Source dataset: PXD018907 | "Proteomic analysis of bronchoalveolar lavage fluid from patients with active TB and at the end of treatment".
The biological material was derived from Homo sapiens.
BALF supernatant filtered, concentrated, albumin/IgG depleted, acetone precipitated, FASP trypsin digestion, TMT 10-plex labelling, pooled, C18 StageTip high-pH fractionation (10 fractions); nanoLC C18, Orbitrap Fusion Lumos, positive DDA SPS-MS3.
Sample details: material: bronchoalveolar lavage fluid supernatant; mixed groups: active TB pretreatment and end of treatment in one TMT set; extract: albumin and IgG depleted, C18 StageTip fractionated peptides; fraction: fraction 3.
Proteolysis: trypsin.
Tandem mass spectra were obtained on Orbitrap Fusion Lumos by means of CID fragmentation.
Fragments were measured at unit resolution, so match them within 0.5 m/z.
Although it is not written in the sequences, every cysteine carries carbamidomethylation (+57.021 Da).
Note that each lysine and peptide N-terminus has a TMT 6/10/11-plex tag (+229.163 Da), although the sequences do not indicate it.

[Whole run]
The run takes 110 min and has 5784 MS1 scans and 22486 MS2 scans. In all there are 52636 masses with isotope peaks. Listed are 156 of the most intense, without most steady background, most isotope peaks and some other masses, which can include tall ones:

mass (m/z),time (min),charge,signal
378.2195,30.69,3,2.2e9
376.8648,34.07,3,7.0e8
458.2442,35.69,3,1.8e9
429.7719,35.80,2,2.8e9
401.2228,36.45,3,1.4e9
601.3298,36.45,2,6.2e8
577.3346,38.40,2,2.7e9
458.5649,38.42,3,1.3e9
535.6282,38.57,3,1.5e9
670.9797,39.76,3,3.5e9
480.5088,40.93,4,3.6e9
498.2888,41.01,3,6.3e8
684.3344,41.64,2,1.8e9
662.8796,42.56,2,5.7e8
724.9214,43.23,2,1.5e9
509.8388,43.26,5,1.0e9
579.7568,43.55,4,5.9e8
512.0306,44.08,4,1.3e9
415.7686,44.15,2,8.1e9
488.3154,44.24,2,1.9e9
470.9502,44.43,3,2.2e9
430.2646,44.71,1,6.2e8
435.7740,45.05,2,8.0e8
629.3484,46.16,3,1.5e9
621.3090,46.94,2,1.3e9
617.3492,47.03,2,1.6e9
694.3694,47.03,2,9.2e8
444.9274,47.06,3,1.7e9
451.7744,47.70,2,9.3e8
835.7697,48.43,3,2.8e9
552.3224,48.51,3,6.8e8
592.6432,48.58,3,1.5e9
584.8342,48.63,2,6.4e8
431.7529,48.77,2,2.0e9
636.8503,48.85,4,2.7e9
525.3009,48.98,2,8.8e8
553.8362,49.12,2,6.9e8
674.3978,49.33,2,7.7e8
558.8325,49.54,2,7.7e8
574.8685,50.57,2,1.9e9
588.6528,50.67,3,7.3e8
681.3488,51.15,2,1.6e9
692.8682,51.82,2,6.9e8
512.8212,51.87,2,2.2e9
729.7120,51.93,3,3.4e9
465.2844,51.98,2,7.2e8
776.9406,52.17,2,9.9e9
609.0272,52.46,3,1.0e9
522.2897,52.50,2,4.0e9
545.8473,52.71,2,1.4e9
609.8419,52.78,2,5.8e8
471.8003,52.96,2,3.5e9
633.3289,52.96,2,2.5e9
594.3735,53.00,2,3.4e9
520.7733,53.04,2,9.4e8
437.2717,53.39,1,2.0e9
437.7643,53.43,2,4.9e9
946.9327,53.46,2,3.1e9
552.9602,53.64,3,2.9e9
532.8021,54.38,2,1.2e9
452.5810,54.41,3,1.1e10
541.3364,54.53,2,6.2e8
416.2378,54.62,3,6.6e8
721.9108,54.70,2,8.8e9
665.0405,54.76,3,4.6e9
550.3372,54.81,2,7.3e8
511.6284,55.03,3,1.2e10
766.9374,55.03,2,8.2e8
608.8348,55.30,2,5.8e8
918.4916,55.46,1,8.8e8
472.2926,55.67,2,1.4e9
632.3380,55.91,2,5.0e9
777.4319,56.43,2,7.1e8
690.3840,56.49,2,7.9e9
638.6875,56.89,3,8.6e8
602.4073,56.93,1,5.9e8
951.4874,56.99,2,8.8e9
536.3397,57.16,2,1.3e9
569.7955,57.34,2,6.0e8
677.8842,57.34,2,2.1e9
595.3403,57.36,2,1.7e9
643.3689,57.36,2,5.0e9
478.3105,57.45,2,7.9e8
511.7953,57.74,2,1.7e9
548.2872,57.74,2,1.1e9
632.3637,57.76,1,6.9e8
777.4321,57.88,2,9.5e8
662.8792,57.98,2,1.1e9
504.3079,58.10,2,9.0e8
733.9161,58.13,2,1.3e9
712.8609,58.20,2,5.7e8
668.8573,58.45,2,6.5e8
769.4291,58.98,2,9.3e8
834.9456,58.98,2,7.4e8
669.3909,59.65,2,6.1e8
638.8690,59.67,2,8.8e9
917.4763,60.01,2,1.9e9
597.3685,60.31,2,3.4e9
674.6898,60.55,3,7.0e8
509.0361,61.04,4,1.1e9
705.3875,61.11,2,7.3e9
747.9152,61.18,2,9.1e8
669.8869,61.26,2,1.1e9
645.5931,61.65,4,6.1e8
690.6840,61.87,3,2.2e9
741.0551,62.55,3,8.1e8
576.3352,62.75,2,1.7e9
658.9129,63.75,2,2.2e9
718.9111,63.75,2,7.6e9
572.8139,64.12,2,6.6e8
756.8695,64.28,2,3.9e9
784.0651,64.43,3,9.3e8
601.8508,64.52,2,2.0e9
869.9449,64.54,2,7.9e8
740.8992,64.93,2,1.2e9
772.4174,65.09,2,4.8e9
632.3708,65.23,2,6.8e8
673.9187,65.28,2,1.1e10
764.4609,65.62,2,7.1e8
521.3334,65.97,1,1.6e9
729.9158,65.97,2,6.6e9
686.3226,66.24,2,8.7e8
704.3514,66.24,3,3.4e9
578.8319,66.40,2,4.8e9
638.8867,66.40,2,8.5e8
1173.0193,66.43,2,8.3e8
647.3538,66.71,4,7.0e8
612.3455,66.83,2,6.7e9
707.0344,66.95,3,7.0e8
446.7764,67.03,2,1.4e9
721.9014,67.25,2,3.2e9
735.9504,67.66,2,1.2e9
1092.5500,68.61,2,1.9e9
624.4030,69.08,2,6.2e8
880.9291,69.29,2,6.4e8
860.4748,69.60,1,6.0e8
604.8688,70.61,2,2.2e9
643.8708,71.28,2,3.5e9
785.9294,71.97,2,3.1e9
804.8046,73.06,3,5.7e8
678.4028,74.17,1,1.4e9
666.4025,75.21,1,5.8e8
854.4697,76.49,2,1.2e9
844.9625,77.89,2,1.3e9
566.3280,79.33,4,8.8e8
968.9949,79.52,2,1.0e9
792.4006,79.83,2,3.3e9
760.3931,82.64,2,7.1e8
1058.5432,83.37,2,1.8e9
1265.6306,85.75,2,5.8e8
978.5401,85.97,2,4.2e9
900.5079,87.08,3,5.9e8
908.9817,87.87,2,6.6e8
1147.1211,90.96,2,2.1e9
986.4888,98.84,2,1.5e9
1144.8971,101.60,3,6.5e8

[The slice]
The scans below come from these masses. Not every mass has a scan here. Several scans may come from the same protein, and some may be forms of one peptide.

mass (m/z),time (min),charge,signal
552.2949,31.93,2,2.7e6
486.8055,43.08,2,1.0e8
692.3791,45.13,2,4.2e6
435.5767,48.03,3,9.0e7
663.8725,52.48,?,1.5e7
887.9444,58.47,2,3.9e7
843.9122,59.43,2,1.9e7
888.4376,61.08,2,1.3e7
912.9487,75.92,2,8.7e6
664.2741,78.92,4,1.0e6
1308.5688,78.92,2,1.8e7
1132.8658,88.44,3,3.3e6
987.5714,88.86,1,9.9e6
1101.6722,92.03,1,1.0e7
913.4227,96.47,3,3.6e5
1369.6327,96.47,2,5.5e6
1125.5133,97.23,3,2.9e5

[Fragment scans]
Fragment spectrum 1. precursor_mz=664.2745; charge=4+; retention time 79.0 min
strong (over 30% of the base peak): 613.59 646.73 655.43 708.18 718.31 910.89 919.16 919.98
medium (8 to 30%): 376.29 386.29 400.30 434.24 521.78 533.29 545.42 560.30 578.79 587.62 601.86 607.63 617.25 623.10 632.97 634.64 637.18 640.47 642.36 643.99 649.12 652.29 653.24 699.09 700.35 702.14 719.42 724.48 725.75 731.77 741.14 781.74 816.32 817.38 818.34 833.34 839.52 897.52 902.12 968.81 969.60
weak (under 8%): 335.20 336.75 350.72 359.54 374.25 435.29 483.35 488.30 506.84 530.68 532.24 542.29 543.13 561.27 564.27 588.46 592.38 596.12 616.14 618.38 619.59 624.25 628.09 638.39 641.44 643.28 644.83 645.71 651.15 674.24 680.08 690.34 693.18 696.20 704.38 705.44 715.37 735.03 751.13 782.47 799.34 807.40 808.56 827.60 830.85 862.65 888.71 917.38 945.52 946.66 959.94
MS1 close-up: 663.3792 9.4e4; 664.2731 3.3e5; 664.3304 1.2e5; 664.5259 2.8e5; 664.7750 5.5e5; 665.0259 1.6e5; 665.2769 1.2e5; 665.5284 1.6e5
Assignment: GSWGTVCDDSWDTSDANVVCR and a calcium ion in place of two protons (+37.947 Da), position not fixed by the fragments, 90%
Fragment assignments:
374.25 b2
434.24 y3
435.29 y3 isotope
532.24 a3
533.29 y4
560.30 b3
561.27 b3 isotope
587.62 y10²⁺
617.25 b4
618.38 b4 isotope
700.35 b5-H2O or y6-H2O
718.31 y6 or b5
724.48 y12²⁺
731.77 b11-H2O²⁺
781.74 y13²⁺
799.34 b6-H2O
816.32 y7-NH3
817.38 b6 or b12²⁺
833.34 y7
839.52 y14²⁺
919.16 y15²⁺
968.81 y16²⁺ or b15²⁺

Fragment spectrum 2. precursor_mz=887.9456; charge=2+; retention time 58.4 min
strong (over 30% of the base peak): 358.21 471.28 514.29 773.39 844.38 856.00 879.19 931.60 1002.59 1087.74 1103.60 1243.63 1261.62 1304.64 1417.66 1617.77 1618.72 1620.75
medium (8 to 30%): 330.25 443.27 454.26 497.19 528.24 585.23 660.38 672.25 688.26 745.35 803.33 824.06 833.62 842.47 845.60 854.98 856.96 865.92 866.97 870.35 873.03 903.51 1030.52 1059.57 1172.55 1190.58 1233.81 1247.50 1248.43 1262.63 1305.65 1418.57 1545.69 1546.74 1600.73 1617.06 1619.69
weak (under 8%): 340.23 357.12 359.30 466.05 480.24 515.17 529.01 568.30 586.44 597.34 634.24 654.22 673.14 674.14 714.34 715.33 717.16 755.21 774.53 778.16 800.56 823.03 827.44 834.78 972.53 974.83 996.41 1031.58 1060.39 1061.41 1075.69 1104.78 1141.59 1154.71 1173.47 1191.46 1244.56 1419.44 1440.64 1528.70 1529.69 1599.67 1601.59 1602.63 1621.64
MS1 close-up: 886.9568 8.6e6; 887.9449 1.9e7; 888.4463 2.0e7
Assignment: QLGCGWATSAPGNAR, 99%
Fragment assignments:
330.25 a1
358.21 b1
359.30 b1 isotope
443.27 a2
454.26 b2-NH3
471.28 b2
497.19 y5-NH3
514.29 y5
515.17 y5 isotope
528.24 b3
568.30 y6-NH3
585.23 y6
660.38 a4
672.25 y7
673.14 y7 isotope
688.26 b4
745.35 b5
773.39 y8
774.53 y8 isotope
827.44 y9-NH3
844.38 y9
879.19 prec-H2O²⁺
903.51 a6
931.60 b6
1002.59 b7
1030.52 y10
1031.58 y10 isotope
1103.60 b8
1104.78 b8 isotope
1172.55 b9-H2O
1190.58 b9
1191.46 b9 isotope
1243.63 b10-H2O
1247.50 y12
1248.43 y12 isotope
1261.62 b10
1262.63 b10 isotope
1304.64 y13
1305.65 y13 isotope
1417.66 y14
1418.57 y14 isotope
1529.69 b13
1600.73 b14
1601.59 b14 isotope

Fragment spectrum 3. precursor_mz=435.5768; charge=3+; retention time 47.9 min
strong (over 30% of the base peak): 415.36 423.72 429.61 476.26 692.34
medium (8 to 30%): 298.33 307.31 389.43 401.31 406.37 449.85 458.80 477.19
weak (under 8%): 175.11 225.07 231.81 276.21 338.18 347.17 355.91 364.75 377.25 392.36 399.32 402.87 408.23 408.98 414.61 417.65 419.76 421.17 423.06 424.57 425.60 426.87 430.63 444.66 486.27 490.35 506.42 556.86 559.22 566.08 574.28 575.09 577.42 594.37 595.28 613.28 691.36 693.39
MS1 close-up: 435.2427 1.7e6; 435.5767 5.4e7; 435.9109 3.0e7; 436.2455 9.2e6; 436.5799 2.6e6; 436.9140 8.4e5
Assignment: FISDHSITR, 99%
Fragment assignments:
175.11 y1
276.21 y2
298.33 y5-H2O²⁺
307.31 y5²⁺
389.43 y3
406.37 b5-H2O²⁺
415.36 b5²⁺
429.61 prec-H2O³⁺
449.85 b6-H2O²⁺
458.80 b6²⁺
476.26 y4
477.19 y4 isotope
490.35 b2
506.42 b7-H2O²⁺
556.86 b8-H2O²⁺
566.08 b8²⁺
577.42 b3
613.28 y5
692.34 b4
693.39 b4 isotope

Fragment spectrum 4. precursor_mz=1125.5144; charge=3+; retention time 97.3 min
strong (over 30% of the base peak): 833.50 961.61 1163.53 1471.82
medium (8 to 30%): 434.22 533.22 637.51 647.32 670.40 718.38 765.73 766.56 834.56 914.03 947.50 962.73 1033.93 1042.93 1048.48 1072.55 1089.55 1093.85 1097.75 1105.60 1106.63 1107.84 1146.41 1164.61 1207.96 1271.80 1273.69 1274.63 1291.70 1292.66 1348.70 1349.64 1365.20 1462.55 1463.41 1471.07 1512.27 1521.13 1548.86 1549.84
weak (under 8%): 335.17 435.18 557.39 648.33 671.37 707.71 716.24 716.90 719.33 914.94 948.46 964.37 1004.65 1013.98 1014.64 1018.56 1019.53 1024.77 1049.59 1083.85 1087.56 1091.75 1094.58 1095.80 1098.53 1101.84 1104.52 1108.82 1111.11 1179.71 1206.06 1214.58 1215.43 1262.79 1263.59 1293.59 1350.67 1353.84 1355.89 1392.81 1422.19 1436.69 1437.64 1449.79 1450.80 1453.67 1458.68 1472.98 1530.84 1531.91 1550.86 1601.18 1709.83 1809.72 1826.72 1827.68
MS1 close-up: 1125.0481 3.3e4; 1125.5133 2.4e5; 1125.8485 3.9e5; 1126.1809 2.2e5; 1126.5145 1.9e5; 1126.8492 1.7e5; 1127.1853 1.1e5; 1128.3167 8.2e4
Assignment: VEVLYQGSWGTVCDDSWDTNDANVVCR, 99%
Fragment assignments:
335.17 y2
434.22 y3
435.18 y3 isotope
533.22 y4
557.39 b3
647.32 y5
648.33 y5 isotope
670.40 b4
671.37 b4 isotope
718.38 y6
719.33 y6 isotope
833.50 b5 or y7
914.03 y15²⁺
947.50 y8
948.46 y8 isotope
961.61 b6
962.73 b6 isotope
1018.56 b7
1019.53 b7 isotope
1048.48 y9
1049.59 y9 isotope
1087.56 b8-H2O
1097.75 b17-H2O²⁺
1105.60 b8
1146.41 y10-NH3
1163.53 y10
1164.61 y10 isotope
1207.96 y21²⁺
1214.58 b19²⁺
1271.80 b20²⁺ or y22²⁺
1273.69 b9-H2O
1291.70 b9
1292.66 b9 isotope
1348.70 b10
1349.64 y11
1350.67 y11 isotope
1436.69 y12
1437.64 y12 isotope
1449.79 b11
1450.80 b11 isotope
1471.07 b24²⁺
1521.13 b25²⁺
1530.84 b12-H2O
1548.86 b12
1549.84 b12 isotope
1809.72 y15-NH3
1826.72 y15
1827.68 y15 isotope

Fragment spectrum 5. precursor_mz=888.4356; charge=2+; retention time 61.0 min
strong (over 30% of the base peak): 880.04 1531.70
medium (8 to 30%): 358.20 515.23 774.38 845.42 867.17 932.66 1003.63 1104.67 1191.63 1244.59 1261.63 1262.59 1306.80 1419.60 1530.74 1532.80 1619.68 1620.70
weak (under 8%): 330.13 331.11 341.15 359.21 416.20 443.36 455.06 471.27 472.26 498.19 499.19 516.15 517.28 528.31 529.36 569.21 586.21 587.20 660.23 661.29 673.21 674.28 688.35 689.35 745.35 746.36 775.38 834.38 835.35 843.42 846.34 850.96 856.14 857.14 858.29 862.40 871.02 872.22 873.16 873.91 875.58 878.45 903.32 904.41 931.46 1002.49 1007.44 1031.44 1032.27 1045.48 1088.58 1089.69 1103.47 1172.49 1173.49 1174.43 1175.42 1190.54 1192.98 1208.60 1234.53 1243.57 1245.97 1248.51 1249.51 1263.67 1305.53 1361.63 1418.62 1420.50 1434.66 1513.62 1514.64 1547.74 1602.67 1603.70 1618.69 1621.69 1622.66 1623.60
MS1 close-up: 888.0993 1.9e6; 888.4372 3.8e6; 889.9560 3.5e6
Against scan 2, the neutral mass is about 0.98 Da heavier. The peaks in common include scan 2's b3, b4, b5, b6, b7, b8, b9 and b10.
Assignment: QLGCGWATSAPGN(deam)AR, 98%
Fragment assignments:
358.20 b1
443.36 a2
471.27 b2
498.19 y5-NH3
515.23 y5
528.31 b3
529.36 b3 isotope
586.21 y6
587.20 y6 isotope
688.35 b4
745.35 b5
774.38 y8
775.38 y8 isotope
845.42 y9
931.46 b6
1002.49 b7
1031.44 y10
1088.58 y11
1103.47 b8
1172.49 b9-H2O
1173.49 b9-NH3
1174.43 b9-NH3 isotope
1190.54 b9
1243.57 b10-H2O
1244.59 b10-NH3
1248.51 y12
1261.63 b10
1305.53 y13
1418.62 y14
1513.62 b13-NH3
1514.64 b13-NH3 isotope
1530.74 b13

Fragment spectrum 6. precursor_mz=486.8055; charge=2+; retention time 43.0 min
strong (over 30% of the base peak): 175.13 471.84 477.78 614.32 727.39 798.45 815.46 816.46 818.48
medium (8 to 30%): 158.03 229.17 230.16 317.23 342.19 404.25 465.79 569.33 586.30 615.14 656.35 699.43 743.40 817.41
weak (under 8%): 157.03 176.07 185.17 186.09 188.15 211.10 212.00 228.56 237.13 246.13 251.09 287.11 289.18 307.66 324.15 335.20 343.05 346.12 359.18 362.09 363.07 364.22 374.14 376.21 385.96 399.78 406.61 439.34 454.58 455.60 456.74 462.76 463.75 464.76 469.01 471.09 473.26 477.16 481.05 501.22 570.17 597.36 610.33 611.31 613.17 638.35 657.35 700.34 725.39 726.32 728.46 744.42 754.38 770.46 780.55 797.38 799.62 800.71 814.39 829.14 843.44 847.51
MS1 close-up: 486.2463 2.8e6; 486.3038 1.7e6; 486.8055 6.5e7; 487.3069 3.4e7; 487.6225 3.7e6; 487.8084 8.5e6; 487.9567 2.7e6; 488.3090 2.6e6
Assignment: SSPLIAR, 99%
Fragment assignments:
158.03 y1-NH3
175.13 y1
229.17 y2-NH3
246.13 y2
289.18 a1
317.23 b1
342.19 y3-NH3
359.18 y3
376.21 a2
404.25 b2
477.78 prec-H2O²⁺
569.33 y5
570.17 y5 isotope
586.30 a4
614.32 b4
615.14 b4 isotope
656.35 y6
657.35 y6 isotope
699.43 a5
727.39 b5
728.46 b5 isotope
770.46 a6
780.55 b6-H2O
798.45 b6
799.62 b6 isotope

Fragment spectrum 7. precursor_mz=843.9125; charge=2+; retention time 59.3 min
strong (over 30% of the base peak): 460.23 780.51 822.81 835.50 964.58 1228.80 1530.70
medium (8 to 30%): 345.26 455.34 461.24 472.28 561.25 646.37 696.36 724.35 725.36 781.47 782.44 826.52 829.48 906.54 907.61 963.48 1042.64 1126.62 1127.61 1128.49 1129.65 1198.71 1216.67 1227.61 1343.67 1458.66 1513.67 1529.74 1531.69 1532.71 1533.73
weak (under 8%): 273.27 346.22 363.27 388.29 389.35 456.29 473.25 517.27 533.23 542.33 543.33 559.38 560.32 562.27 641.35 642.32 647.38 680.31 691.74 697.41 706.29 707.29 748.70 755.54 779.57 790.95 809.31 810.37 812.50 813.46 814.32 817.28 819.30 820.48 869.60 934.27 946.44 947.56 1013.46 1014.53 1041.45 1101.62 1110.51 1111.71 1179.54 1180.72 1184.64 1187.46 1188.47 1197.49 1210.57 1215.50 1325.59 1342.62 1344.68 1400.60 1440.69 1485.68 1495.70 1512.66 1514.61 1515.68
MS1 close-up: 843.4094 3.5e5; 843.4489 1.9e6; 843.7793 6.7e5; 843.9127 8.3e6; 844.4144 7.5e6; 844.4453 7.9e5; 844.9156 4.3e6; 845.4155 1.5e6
Assignment: DDTYGPYSSPSLR, 99%
Fragment assignments:
345.26 b1
455.34 y4-NH3
460.23 b2
461.24 b2 isotope
472.28 y4
533.23 a3
542.33 y5-NH3
543.33 b3-H2O
559.38 y5
561.25 b3
562.27 b3 isotope
646.37 y6
696.36 a4
706.29 b4-H2O
724.35 b4
725.36 b4 isotope
906.54 y8
946.44 y9-NH3
963.48 y9
1013.46 a7
1041.45 b7
1110.51 b8-H2O
1126.62 y10
1197.49 b9-H2O
1210.57 y11-NH3
1215.50 b9
1227.61 y11
1325.59 y12-NH3
1342.62 y12
1512.66 b12

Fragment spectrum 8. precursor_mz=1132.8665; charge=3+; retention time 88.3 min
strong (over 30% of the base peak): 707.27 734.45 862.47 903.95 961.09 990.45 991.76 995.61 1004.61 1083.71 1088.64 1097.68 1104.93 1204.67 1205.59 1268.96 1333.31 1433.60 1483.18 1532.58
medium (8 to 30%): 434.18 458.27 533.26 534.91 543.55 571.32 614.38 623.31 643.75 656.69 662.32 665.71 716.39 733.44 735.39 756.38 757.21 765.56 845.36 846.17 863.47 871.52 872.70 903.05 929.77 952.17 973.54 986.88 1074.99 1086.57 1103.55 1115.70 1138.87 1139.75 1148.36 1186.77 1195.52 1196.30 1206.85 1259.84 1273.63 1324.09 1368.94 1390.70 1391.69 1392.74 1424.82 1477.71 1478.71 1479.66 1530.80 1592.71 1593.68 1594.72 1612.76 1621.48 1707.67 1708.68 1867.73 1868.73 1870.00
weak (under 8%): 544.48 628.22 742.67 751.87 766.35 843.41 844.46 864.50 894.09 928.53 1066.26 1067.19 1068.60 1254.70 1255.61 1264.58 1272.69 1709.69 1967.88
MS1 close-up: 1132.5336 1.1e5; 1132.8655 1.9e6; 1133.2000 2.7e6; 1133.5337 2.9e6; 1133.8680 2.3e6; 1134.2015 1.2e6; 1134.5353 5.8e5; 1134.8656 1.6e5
Assignment: VEIYHGGTWGTVCDDSWTIQEAEVVCR, 99%
Fragment assignments:
434.18 y3
458.27 b2
533.26 y4
571.32 b3
662.32 y5
716.39 b4-H2O or y6-NH3
733.44 y6
734.45 b4
735.39 b4 isotope
765.56 b12²⁺
843.41 a5
844.46 y7-H2O
862.47 y7
863.47 y7 isotope
871.52 b5
894.09 b14-H2O²⁺
903.05 b14²⁺
928.53 b6
990.45 y8
1068.60 b8-H2O
1086.57 b8
1103.55 y9
1204.67 y10
1205.59 y10 isotope
1206.85 y20²⁺
1272.69 b9
1390.70 y11
1391.69 y11 isotope
1477.71 y12
1592.71 y13
1707.67 y14
1867.73 y15

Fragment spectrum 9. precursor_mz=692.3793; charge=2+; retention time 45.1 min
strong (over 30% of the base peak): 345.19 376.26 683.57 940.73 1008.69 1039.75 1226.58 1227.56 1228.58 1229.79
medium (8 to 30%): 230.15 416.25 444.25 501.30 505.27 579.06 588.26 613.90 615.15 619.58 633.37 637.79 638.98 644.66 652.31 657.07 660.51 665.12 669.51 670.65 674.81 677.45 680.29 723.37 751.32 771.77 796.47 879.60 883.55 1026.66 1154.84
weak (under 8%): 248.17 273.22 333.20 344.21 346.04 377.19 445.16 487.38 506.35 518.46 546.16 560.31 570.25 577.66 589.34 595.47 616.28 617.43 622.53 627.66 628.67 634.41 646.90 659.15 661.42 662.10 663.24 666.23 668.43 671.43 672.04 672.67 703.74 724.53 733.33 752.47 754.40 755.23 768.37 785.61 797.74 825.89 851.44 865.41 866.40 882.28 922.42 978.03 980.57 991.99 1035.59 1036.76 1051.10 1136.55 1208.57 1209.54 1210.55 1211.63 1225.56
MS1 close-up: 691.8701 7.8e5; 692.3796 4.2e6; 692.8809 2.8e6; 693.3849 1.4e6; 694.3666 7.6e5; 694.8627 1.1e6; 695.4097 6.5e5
Assignment: DVGSYQEK, 99%
Fragment assignments:
345.19 b1
376.26 y1
377.19 y1 isotope
416.25 a2
444.25 b2
445.16 b2 isotope
487.38 y2-H2O
501.30 b3
505.27 y2
506.35 y2 isotope
570.25 b4-H2O
588.26 b4
589.34 b4 isotope
633.37 y3
634.41 y3 isotope
683.57 prec-H2O²⁺
723.37 a5
733.33 b5-H2O
751.32 b5
752.47 b5 isotope
796.47 y4
865.41 y5-H2O
879.60 b6
883.55 y5
922.42 y6-H2O
940.73 y6
1008.69 b7
1039.75 y7

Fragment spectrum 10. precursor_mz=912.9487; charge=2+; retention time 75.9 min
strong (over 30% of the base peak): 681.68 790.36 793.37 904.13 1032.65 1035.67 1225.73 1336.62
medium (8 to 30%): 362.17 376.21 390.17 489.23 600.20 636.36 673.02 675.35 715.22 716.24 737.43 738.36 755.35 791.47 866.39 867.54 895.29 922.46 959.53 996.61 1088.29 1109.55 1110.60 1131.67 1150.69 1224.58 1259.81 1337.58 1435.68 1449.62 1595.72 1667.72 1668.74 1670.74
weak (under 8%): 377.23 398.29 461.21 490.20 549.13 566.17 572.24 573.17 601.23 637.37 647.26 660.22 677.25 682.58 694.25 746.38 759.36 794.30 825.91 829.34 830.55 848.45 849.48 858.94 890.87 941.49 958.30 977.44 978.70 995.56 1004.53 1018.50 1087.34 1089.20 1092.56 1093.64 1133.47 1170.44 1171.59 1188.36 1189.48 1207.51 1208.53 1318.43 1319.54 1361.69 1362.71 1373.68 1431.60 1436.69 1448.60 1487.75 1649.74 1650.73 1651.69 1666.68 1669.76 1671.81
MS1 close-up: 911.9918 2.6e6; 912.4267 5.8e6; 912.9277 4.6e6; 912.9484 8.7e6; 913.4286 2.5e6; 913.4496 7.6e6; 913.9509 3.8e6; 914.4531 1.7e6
Assignment: CVWDIEVQNNYR, 99%
Fragment assignments:
362.17 a1
390.17 b1
461.21 a2
489.23 b2
490.20 b2 isotope
566.17 y4
647.26 a3
675.35 b3
677.25 y5-NH3
694.25 y5
790.36 b4
791.47 b4 isotope
793.37 y6
794.30 y6 isotope
904.13 prec-H2O²⁺
922.46 y7
1004.53 a6
1018.50 y8-NH3
1032.65 b6
1035.67 y8
1131.67 b7
1133.47 y9-NH3
1150.69 y9
1319.54 y10-NH3
1336.62 y10
1337.58 y10 isotope
1373.68 b9
1435.68 y11
1436.69 y11 isotope
1487.75 b10
1650.73 b11
1651.69 b11 isotope

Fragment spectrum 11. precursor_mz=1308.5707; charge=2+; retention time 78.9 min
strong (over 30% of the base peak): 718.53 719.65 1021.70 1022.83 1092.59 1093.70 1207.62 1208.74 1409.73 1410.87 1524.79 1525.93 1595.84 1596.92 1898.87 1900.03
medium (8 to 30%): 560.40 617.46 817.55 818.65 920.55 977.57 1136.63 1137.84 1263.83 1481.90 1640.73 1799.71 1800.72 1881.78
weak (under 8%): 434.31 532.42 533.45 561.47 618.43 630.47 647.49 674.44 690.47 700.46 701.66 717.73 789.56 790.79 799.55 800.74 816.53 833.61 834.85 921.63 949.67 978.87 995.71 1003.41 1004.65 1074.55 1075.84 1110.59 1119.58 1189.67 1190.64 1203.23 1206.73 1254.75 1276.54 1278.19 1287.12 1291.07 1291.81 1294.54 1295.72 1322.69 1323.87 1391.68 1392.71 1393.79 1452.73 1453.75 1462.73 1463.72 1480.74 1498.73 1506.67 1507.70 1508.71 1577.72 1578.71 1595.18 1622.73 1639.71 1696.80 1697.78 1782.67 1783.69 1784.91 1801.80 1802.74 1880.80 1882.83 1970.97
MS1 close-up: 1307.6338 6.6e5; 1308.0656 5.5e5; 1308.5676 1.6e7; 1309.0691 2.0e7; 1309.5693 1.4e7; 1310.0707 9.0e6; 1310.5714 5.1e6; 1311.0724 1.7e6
Relative to scan 1, the neutral mass is about 37.94 Da lighter. Recurring here: scan 1's b3, b4, y3 and y7.
Assignment: GSWGTVCDDSWDTSDANVVCR, 99%
Fragment assignments:
434.31 y3
532.42 a3
560.40 b3
561.47 b3 isotope
617.46 b4
618.43 b4 isotope
630.47 y5-NH3
647.49 y5
690.47 a5
718.53 y6 or b5
789.56 a6
799.55 b6-H2O
800.74 b6-H2O isotope
816.53 y7-NH3
817.55 b6
818.65 b6 isotope
833.61 y7
920.55 y8
921.63 y8 isotope
949.67 a7
977.57 b7
1004.65 y9-NH3
1021.70 y9
1022.83 y9 isotope
1074.55 b8-H2O
1092.59 b8
1119.58 y10-NH3
1136.63 y10
1189.67 b9-H2O
1207.62 b9
1294.54 b10
1295.72 b10 isotope
1322.69 y11
1391.68 y12-H2O
1392.71 y12-NH3
1393.79 y12-NH3 isotope
1409.73 y12
1452.73 a11
1462.73 b11-H2O
1463.72 b11-H2O isotope
1480.74 b11
1506.67 y13-H2O
1507.70 y13-NH3
1508.71 y13-NH3 isotope
1524.79 y13
1577.72 b12-H2O
1595.84 b12
1622.73 y14-NH3
1639.71 y14
1696.80 b13
1799.71 y15
1881.78 y16-NH3
1882.83 y16-NH3 isotope
1898.87 y16

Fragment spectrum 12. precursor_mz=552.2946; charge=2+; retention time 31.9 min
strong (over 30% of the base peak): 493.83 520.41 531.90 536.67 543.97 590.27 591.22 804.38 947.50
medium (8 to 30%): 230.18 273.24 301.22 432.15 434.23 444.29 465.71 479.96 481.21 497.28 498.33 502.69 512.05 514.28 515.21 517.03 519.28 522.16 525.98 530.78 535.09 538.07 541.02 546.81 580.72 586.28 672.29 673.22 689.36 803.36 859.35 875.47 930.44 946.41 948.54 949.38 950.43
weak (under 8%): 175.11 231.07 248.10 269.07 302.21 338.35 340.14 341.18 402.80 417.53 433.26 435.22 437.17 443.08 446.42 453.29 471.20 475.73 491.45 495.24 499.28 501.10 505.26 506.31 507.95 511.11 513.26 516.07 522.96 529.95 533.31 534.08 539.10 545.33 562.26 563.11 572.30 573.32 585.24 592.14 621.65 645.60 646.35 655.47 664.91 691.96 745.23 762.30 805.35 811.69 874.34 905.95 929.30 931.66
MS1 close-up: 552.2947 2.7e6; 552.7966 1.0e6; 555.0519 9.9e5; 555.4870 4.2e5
Assignment: AMSAPGNAR, 99%
Fragment assignments:
175.11 y1
273.24 a1
301.22 b1
432.15 b2
497.28 y5-NH3
514.28 y5
519.28 b3
572.30 b4-H2O
585.24 y6
590.27 b4
672.29 y7
803.36 y8

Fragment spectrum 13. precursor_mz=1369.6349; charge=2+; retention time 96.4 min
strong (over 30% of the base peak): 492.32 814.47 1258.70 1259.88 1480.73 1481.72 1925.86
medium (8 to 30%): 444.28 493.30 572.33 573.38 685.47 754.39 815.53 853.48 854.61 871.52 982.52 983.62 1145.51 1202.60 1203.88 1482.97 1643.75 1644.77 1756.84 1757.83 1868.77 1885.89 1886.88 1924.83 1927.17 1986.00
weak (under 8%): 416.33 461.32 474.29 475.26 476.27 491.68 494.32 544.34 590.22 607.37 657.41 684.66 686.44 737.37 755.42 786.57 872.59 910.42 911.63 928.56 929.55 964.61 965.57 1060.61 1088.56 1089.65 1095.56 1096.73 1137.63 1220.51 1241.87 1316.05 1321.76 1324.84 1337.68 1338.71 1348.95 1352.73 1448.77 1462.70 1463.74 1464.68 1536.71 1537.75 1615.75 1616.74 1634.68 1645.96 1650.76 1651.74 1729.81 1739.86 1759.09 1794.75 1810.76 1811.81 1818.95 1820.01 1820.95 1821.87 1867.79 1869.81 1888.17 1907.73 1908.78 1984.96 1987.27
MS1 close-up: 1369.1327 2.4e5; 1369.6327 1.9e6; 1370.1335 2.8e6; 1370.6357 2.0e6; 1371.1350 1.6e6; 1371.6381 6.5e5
Assignment: DVQLEGGCNYDYIEVFDGPYR, 99%
Fragment assignments:
416.33 a2
444.28 b2
474.29 y4-H2O
475.26 y4-NH3
476.27 y4-NH3 isotope
492.32 y4
493.30 y4 isotope
544.34 a3
572.33 b3
573.38 b3 isotope
607.37 y5
657.41 a4
685.47 b4
686.44 b4 isotope
737.37 y6-NH3
754.39 y6
755.42 y6 isotope
786.57 a5
814.47 b5
815.53 b5 isotope
853.48 y7 or b6-H2O
871.52 b6
872.59 b6 isotope
911.63 b7-NH3
928.56 b7
929.55 b7 isotope
982.52 y8
1060.61 a8
1088.56 b8
1089.65 b8 isotope
1095.56 y9
1202.60 b9
1258.70 y10
1337.68 a10
1462.70 b11-H2O
1463.74 b11-NH3
1464.68 b11-NH3 isotope
1480.73 b11
1536.71 y12
1643.75 b12
1650.76 y13
1739.86 b13-NH3
1756.84 b13
1810.76 y14
1868.77 b14-NH3
1869.81 b14-NH3 isotope
1885.89 b14
1924.83 y16
1984.96 b15

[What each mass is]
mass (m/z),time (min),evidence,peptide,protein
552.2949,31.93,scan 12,AMSAPGNAR,DMBT1
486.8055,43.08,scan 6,SSPLIAR,DMBT1 (or a close relative)
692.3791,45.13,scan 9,DVGSYQEK,DMBT1
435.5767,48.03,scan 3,FISDHSITR,DMBT1
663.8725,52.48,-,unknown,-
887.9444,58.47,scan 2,QLGCGWATSAPGNAR,DMBT1
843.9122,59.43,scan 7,DDTYGPYSSPSLR,DMBT1
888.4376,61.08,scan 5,QLGCGWATSAPGN(deam)AR,DMBT1
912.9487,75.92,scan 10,CVWDIEVQNNYR,DMBT1
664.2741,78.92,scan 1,GSWGTVCDDSWDTSDANVVCR with a calcium ion in place of two protons (+37.947 Da) (unlocalised),DMBT1
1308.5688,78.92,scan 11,GSWGTVCDDSWDTSDANVVCR,DMBT1
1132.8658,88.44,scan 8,VEIYHGGTWGTVCDDSWTIQEAEVVCR,DMBT1
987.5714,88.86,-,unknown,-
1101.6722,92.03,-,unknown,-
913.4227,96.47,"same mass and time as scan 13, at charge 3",DVQLEGGCNYDYIEVFDGPYR,DMBT1
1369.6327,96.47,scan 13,DVQLEGGCNYDYIEVFDGPYR,DMBT1
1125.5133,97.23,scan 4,VEVLYQGSWGTVCDDSWDTNDANVVCR,DMBT1

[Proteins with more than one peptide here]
- Scans 1, 2, 3, 4, 5, 6, 7, 8, 9, 10, 11, 12 and 13: 11 peptides of Scavenger receptor cysteine-rich domain-containing protein DMBT1 (DMBT1, Q9UGM3). These scans cover residues 382-417, 1006-1032, 1039-1047, 1899-1925, 2034-2045, 2052-2079, 2099-2107, 2326-2338 and 2385-2392 of its 2413 residues. 1 of the peptides could also come from a close relative.